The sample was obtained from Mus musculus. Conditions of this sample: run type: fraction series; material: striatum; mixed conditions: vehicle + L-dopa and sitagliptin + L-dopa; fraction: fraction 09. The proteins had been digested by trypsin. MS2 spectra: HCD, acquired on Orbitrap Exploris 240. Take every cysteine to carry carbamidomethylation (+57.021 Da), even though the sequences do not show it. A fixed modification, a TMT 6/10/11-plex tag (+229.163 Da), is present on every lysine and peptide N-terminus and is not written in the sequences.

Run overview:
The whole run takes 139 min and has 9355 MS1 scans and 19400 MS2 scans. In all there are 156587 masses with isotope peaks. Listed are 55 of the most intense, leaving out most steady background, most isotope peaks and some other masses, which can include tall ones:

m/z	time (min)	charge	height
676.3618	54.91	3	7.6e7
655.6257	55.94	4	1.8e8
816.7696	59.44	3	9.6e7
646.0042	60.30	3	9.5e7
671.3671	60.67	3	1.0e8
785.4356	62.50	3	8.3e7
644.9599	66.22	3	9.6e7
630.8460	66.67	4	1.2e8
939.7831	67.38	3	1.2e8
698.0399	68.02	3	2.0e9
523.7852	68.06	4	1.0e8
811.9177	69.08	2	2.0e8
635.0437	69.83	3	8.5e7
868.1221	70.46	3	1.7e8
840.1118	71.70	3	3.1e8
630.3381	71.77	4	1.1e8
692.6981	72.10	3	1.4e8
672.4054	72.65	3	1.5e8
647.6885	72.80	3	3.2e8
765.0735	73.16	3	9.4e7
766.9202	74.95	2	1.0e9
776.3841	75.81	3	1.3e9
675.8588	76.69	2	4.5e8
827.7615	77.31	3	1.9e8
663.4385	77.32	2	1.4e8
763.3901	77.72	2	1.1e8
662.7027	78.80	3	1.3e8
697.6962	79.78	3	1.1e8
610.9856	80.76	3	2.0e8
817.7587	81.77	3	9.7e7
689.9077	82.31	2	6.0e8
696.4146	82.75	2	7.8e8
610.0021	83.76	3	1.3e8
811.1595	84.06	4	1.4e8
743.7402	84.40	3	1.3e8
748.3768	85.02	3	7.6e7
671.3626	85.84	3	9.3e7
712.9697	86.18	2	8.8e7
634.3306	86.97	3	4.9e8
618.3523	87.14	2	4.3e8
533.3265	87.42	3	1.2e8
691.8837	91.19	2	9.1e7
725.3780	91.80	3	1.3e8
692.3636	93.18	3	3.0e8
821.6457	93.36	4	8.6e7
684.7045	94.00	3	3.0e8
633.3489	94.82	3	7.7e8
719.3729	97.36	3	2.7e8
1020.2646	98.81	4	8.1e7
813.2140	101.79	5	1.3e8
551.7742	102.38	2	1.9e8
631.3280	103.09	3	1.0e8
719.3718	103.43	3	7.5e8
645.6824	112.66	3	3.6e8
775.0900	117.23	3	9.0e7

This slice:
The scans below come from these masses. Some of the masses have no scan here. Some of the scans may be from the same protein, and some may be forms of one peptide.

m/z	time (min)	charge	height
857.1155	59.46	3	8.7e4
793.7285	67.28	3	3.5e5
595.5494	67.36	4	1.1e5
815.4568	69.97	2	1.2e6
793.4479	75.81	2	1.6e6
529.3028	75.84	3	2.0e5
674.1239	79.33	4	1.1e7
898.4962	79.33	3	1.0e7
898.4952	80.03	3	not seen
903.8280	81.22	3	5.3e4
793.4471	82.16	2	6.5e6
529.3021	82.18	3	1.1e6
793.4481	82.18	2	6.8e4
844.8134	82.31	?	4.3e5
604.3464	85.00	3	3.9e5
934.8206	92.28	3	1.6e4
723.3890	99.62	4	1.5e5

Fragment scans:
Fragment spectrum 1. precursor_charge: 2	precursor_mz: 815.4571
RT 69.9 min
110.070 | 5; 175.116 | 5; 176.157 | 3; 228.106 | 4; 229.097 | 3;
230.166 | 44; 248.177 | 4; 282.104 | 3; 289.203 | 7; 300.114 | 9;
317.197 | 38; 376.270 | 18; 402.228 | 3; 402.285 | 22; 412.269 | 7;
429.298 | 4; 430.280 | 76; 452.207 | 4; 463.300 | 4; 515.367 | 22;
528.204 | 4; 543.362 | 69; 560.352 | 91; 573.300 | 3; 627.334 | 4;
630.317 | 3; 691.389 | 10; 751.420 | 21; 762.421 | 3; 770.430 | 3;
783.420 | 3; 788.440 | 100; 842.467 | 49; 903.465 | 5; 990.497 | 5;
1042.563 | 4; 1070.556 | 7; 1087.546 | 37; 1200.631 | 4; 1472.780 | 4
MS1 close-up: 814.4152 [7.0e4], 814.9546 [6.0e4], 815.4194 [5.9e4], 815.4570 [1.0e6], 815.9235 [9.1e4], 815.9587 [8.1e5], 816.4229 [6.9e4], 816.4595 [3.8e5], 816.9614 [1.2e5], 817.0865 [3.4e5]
Fragment assignments: 376.270 [y1] | 463.300 [y2] | 560.352 [y3] | 691.389 [y4] | 788.440 [y5] | 903.465 [y6] | 990.497 [y7] | 1087.546 [y8] | 1200.631 [y9] | 317.197 [b1] | 430.280 [b2] | 543.362 [b3] | 842.467 [b6] | 1070.556 [b8] | 770.430 [y5-H2O] | 412.269 [b2-H2O] | 289.203 [a1] | 402.285 [a2] | 515.367 [a3] | 1042.563 [a8] | 229.097 [int(PM)] | 282.104 [int(PSD-H2O)] | 300.114 [int(PSD)] | 528.204 [int(PSDPM)] | 230.166 [tag ion]
Top hit: SLLPSDPMPSK
Posterior probability: 0.99
Other possibilities: nothing close
Source protein: Rab-like protein 6 (Rabl6, Q5U3K5)

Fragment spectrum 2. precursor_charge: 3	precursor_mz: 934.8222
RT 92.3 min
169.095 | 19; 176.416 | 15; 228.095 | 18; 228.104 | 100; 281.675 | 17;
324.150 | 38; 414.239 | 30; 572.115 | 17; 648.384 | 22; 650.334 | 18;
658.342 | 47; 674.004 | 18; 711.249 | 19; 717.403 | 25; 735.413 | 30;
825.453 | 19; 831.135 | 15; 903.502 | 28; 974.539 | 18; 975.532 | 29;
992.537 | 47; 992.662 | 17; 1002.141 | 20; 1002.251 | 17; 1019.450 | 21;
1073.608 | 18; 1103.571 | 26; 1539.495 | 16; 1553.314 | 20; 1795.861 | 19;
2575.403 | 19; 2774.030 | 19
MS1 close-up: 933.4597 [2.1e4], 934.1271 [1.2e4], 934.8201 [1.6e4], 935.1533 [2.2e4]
Fragment assignments: 414.239 [y4] | 992.537 [y10] | 658.342 [y13 2+] | 648.384 [b4] | 735.413 [b5] | 903.502 [b7] | 974.539 [b8] | 1103.571 [y11-H2O] | 717.403 [b5-H2O] | 324.150 [int(PPE)]
Top hit: LFGTSPAAEVTPSPPEPAPALEAPAR
Posterior probability: 0.90
Other possibilities: nothing close
Source protein: Rab-like protein 6 (Rabl6, Q5U3K5)

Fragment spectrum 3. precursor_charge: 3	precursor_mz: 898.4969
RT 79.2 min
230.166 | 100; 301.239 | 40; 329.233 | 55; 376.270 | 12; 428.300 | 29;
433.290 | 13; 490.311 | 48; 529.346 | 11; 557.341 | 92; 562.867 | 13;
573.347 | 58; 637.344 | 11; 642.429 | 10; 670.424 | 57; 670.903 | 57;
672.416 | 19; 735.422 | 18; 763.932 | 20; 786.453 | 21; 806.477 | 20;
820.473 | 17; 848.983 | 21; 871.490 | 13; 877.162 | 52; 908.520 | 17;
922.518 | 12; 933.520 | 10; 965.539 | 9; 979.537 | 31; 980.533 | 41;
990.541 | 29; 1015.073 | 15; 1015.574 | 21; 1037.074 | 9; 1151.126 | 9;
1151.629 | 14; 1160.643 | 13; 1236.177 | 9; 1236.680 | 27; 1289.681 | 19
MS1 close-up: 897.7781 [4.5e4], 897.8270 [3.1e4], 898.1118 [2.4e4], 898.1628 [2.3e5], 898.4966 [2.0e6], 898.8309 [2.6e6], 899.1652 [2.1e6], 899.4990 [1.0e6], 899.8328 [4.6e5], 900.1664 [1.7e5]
Fragment assignments: 376.270 [y1] | 433.290 [y2] | 490.311 [y3] | 637.344 [y4] | 329.233 [b1] | 428.300 [b2] | 557.341 [b3] | 670.424 [b4] | 562.867 [b6 2+] | 670.903 [b8 2+] | 735.422 [b9 2+] | 763.932 [b10 2+] | 820.473 [b11 2+] | 848.983 [b12 2+] | 922.518 [b13 2+] | 979.537 [b14 2+] | 573.347 [y4-CH4SO] | 672.416 [y5-CH4SO] | 786.453 [y6-CH4SO] | 933.520 [y7-CH4SO] | 990.541 [y8-CH4SO] | 1160.643 [y10-CH4SO] | 1289.681 [y11-CH4SO] | 301.239 [a1] | 529.346 [a3] | 642.429 [a4] | 877.162 [prec-CH4SO 3+] | 230.166 [tag ion]
Top hit: VVELPKTDEGLGFNVM(+15.99)GGK
Posterior probability: 0.99
Other possibilities: nothing close
Source protein: Protein lin-7 homolog A (Lin7a, Q8JZS0)

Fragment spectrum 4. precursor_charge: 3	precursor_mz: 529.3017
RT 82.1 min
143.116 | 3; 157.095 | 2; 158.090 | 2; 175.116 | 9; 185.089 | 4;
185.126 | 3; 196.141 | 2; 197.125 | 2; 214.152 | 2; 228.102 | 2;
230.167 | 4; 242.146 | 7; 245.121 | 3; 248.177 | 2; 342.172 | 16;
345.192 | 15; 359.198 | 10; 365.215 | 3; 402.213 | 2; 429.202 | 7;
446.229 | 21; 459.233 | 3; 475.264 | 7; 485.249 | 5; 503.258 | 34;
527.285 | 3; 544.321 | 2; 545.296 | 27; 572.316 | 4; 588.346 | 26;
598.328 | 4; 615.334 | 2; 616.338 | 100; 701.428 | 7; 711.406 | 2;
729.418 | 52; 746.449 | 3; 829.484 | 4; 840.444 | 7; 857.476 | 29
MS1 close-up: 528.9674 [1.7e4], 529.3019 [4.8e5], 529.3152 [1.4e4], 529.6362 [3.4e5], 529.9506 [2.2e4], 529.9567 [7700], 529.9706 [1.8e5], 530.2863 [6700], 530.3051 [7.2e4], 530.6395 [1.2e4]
Fragment assignments: 175.116 [y1] | 359.198 [y3] | 446.229 [y4] | 545.296 [y5] | 616.338 [y6] | 729.418 [y7] | 365.215 [y7 2+] | 345.192 [b1] | 402.213 [b2] | 503.258 [b3] | 857.476 [b6] | 158.090 [y1-NH3] | 245.121 [y2-NH3] | 342.172 [y3-NH3] | 429.202 [y4-NH3] | 527.285 [y5-H2O] | 711.406 [y7-H2O] | 840.444 [y8-NH3] | 485.249 [b3-H2O] | 598.328 [b4-H2O] | 475.264 [a3] | 829.484 [a6] | 157.095 [int(SP-CO)] | 185.089 [int(SP)] | 185.126 [int(LA)] | 214.152 [int(LQ-CO)] | 242.146 [int(LQ)] | 230.167 [tag ion]
Top hit: N(+0.98)GTILQLAVSPSR
Posterior probability: 0.99
Other possibilities: nothing close
Source protein: Engulfment and cell motility protein 2 (Elmo2, Q8BHL5)

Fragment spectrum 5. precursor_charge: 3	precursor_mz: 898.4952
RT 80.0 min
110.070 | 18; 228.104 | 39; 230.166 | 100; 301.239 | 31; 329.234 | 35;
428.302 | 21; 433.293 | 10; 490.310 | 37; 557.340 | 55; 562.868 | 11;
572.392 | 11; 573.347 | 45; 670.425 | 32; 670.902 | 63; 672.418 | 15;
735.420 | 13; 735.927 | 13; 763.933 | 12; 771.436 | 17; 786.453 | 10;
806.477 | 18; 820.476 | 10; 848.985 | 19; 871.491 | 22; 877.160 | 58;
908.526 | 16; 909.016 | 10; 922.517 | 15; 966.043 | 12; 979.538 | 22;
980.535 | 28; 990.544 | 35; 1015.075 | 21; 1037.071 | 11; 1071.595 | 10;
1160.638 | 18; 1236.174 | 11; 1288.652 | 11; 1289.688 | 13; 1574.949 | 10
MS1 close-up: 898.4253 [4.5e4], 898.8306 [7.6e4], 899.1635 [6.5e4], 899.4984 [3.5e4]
The same precursor as scan 3. The peaks in common include scan 3's b9 2+, b10 2+, b11 2+, b12 2+, b13 2+, b14 2+, y2 and y3.
Fragment assignments: 433.293 [y2] | 490.310 [y3] | 329.234 [b1] | 428.302 [b2] | 557.340 [b3] | 670.425 [b4] | 562.868 [b6 2+] | 670.902 [b8 2+] | 735.420 [b9 2+] | 763.933 [b10 2+] | 820.476 [b11 2+] | 848.985 [b12 2+] | 922.517 [b13 2+] | 979.538 [b14 2+] | 573.347 [y4-CH4SO] | 672.418 [y5-CH4SO] | 786.453 [y6-CH4SO] | 990.544 [y8-CH4SO] | 1160.638 [y10-CH4SO] | 1289.688 [y11-CH4SO] | 301.239 [a1] | 877.160 [prec-CH4SO 3+] | 230.166 [tag ion] | 735.927 [b9 2+ iso1]
Top hit: VVELPKTDEGLGFNVM(+15.99)GGK
Posterior probability: 0.99
Other possibilities: nothing close
Source protein: Protein lin-7 homolog A (Lin7a, Q8JZS0)

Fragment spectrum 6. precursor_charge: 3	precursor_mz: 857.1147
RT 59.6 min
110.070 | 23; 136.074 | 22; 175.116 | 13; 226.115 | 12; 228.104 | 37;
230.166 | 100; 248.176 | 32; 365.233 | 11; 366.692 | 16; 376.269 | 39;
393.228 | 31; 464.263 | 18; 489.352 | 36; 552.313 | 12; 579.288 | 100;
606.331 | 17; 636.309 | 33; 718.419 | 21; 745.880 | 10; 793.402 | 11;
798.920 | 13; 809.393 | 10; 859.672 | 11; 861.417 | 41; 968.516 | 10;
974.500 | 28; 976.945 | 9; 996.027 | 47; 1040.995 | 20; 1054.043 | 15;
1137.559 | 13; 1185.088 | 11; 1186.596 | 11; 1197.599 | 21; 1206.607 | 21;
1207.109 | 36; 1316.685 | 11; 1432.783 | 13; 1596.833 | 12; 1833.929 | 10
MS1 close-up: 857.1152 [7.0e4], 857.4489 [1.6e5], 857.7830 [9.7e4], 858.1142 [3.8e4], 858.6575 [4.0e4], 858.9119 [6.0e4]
Fragment assignments: 376.269 [y1] | 489.352 [y2] | 718.419 [y4] | 552.313 [y7 2+] | 1432.783 [y10] | 996.027 [y15 2+] | 393.228 [b1] | 464.263 [b2] | 579.288 [b3] | 636.309 [b4] | 861.417 [b6] | 974.500 [b7] | 1137.559 [b8] | 1040.995 [b16 2+] | 1316.685 [y9-NH3] | 365.233 [a1] | 226.115 [int(PQ)] | 136.074 [immonium Y] | 230.166 [tag ion]
Top hit: YADGPQLYVTEQTRNDIK
Posterior probability: 0.99
Other possibilities: nothing close
Source protein: Engulfment and cell motility protein 2 (Elmo2, Q8BHL5)

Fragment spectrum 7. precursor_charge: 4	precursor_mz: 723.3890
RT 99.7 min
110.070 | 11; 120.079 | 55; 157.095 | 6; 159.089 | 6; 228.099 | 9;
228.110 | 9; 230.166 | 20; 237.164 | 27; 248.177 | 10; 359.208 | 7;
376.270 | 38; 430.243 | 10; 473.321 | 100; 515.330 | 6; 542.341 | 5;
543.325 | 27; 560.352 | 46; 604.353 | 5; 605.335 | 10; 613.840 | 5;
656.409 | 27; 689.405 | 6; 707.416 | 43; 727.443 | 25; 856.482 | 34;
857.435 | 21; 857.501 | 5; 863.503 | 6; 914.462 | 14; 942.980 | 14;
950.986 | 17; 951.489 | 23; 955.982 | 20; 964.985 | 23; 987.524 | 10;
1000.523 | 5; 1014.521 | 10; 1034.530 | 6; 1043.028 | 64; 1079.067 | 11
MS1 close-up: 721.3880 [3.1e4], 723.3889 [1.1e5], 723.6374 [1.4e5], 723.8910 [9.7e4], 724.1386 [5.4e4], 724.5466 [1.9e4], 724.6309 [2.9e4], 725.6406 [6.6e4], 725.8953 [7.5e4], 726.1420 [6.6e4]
Fragment assignments: 376.270 [y1] | 473.321 [y2] | 237.164 [y2 2+] | 560.352 [y3] | 707.416 [y4] | 863.503 [y6] | 359.208 [b1] | 430.243 [b2] | 543.325 [b3] | 656.409 [b4] | 727.443 [b5] | 856.482 [b6] | 987.524 [b7] | 857.435 [b14 2+] | 914.462 [b16 2+] | 964.985 [b17 2+] | 1014.521 [b18 2+] | 1043.028 [b19 2+] | 542.341 [y3-H2O] | 689.405 [y4-H2O] | 955.982 [b17-H2O 2+] | 515.330 [a3] | 157.095 [int(GV)] | 120.079 [immonium F] | 230.166 [tag ion]
Top hit: EALLAEMGVAVREDGGTVGVFSPK
Posterior probability: 0.99
Other possibilities: nothing close
Source protein: Kinesin-like protein KIF1C (Kif1c, O35071)

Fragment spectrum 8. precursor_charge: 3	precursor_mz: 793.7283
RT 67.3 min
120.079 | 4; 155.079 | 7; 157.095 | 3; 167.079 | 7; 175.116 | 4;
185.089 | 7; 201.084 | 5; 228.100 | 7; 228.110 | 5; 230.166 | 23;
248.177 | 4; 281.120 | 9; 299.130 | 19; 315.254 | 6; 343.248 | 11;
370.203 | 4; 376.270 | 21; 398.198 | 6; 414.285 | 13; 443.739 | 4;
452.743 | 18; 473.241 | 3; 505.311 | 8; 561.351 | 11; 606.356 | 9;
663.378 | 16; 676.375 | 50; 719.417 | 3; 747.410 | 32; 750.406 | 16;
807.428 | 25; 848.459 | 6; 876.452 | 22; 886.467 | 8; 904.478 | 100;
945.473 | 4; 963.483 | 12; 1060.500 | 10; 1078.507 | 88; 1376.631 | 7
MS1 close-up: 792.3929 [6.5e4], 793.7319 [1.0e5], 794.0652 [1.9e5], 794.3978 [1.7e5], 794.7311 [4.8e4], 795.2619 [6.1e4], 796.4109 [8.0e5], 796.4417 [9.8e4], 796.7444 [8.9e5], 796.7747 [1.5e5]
Fragment assignments: 376.270 [y1] | 505.311 [y2] | 606.356 [y3] | 663.378 [y4] | 750.406 [y5] | 807.428 [y6] | 904.478 [y7] | 452.743 [y7 2+] | 343.248 [b1] | 414.285 [b2] | 561.351 [b3] | 676.375 [b4] | 747.410 [b5] | 876.452 [b6] | 963.483 [b7] | 1078.507 [b8] | 1376.631 [b11] | 886.467 [y7-H2O] | 443.739 [y7-H2O 2+] | 945.473 [b7-H2O] | 1060.500 [b8-H2O] | 315.254 [a1] | 719.417 [a5] | 848.459 [a6] | 155.079 [int(PG)] | 157.095 [int(PS-CO)] | 167.079 [int(PS-H2O)] | 185.089 [int(PS)] | 201.084 [int(AE)] | 281.120 [int(PSN-H2O)] | 299.130 [int(PSN)] | 398.198 [int(PSNV)] | 120.079 [immonium F] | 230.166 [tag ion]
Top hit: IAFDAESDPSNVPGSGTEK
Posterior probability: 0.99
Other possibilities: nothing close
Source protein: Engulfment and cell motility protein 2 (Elmo2, Q8BHL5)

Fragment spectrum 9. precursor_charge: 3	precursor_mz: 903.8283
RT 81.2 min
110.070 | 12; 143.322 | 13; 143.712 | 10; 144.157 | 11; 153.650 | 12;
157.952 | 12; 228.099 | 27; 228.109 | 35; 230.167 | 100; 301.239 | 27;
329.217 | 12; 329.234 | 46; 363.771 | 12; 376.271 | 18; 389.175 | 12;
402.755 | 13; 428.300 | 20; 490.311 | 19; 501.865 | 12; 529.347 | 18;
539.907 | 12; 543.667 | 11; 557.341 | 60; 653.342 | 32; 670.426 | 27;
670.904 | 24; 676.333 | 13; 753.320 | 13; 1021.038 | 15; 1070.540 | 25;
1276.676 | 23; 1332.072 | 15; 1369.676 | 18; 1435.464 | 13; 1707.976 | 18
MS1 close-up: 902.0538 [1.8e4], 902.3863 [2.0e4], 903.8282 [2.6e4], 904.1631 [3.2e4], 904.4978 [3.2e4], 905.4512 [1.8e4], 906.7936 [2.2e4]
Against scan 3, the neutral mass is about 15.99 Da heavier. The peaks in common include that scan's b1, b2, b3, b4, b8 2+, y1 and y3. Shifted by that mass: that scan's y4 to 653.342.
Fragment assignments: 376.271 [y1] | 490.311 [y3] | 653.342 [y4] | 1070.540 [y8] | 1369.676 [y11] | 329.234 [b1] | 428.300 [b2] | 557.341 [b3] | 670.426 [b4] | 670.904 [b8 2+] | 676.333 [y11-H2O 2+] | 301.239 [a1] | 529.347 [a3] | 230.167 [tag ion]
Top hit: VVELPKTDEGLGFNVM(+31.99)GGK
Posterior probability: 0.90
Other possibilities: nothing close
Source protein: Protein lin-7 homolog A (Lin7a, Q8JZS0)

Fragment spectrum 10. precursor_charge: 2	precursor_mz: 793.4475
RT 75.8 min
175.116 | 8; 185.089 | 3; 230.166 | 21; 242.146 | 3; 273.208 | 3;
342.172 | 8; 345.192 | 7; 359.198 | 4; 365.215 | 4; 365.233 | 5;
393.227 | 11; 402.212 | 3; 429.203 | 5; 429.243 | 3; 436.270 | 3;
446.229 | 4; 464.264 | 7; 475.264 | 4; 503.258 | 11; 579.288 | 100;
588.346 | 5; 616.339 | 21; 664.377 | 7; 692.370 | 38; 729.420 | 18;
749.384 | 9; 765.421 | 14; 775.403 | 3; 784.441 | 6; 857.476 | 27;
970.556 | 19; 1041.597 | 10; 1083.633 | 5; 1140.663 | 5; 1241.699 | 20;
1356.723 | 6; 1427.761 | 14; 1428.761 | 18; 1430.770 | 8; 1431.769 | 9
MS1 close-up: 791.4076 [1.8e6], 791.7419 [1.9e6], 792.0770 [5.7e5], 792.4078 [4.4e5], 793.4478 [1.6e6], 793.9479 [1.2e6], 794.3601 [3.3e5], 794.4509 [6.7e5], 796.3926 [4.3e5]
The same neutral mass as scan 4, in a different charge state, but 6 min earlier. The peaks in common include scan 4's b1, b2, b3, b6, y1, y3 and y4.
Fragment assignments: 175.116 [y1] | 359.198 [y3] | 446.229 [y4] | 429.243 [y8 2+] | 970.556 [y9] | 1083.633 [y10] | 1241.699 [y12] | 345.192 [b1] | 402.212 [b2] | 503.258 [b3] | 616.339 [b4] | 729.420 [b5] | 857.476 [b6] | 1041.597 [b8] | 1140.663 [b9] | 342.172 [y3-NH3] | 429.203 [y4-NH3] | 475.264 [a3] | 588.346 [a4] | 784.441 [prec-H2O 2+] | 185.089 [int(SP)] | 242.146 [int(LQ)] | 230.166 [tag ion]
Top hit: N(+0.98)GTILQLAVSPSR
Posterior probability: 0.99
Other possibilities: nothing close
Source protein: Engulfment and cell motility protein 2 (Elmo2, Q8BHL5)

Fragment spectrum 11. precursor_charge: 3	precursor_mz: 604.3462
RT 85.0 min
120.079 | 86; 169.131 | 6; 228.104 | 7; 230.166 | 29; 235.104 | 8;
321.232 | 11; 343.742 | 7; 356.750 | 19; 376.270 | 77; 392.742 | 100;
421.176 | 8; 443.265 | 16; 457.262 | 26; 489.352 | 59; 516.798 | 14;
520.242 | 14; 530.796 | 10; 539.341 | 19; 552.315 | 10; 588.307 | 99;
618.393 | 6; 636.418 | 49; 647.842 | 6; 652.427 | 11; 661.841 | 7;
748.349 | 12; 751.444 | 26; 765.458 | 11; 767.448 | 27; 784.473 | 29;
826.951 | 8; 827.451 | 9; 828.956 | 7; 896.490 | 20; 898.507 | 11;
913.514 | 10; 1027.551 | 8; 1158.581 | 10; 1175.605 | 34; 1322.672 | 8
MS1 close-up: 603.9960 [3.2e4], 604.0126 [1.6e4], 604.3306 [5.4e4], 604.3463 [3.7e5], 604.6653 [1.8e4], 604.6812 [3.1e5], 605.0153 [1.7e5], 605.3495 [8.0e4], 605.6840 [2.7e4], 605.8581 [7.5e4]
Fragment assignments: 376.270 [y1] | 1027.551 [y7] | 784.473 [b5] | 392.742 [b5 2+] | 443.265 [b6 2+] | 767.448 [b5-NH3] | 230.166 [tag ion]
Top hit: RGEVLTTTQYGK
Posterior probability: 0.85
Other possibilities: something else [0.15]
Source protein: FMR1-interacting protein NUFIP1 (Nufip1, Q9QXX8)

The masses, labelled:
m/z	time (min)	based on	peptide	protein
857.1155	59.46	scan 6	YADGPQLYVTEQTRNDIK	Elmo2
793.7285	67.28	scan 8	IAFDAESDPSNVPGSGTEK	Elmo2
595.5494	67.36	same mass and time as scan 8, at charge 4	IAFDAESDPSNVPGSGTEK	Elmo2
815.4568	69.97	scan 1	SLLPSDPMPSK	Rabl6
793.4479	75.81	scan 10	N(+0.98)GTILQLAVSPSR	Elmo2
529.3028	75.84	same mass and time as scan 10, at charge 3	N(+0.98)GTILQLAVSPSR	Elmo2
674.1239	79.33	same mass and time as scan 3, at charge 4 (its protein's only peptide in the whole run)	VVELPKTDEGLGFNVM(+15.99)GGK	Lin7a (rests on one peptide)
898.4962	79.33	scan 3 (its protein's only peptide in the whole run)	VVELPKTDEGLGFNVM(+15.99)GGK	Lin7a (rests on one peptide)
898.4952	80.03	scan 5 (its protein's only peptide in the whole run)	VVELPKTDEGLGFNVM(+15.99)GGK	Lin7a (rests on one peptide)
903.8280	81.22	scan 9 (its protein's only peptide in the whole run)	VVELPKTDEGLGFNVM(+31.99)GGK	Lin7a (rests on one peptide)
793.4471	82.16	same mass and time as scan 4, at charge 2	N(+0.98)GTILQLAVSPSR	Elmo2
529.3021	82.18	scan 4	N(+0.98)GTILQLAVSPSR	Elmo2
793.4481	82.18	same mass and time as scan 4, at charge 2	N(+0.98)GTILQLAVSPSR	Elmo2
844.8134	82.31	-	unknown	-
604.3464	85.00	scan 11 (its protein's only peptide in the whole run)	RGEVLTTTQYGK	Nufip1 (rests on one peptide)
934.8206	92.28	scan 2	LFGTSPAAEVTPSPPEPAPALEAPAR	Rabl6
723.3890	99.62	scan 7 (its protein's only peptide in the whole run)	EALLAEMGVAVREDGGTVGVFSPK	Kif1c (rests on one peptide)

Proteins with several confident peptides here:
- Scans 1 and 2: 2 peptides of Rab-like protein 6 (Rabl6, Q5U3K5). These scans cover residues 373-398 and 467-477 of its 725 residues.
- Scans 4, 6, 8 and 10: 3 peptides of Engulfment and cell motility protein 2 (Elmo2, Q8BHL5). These scans cover residues 53-83 and 334-352 of its 732 residues.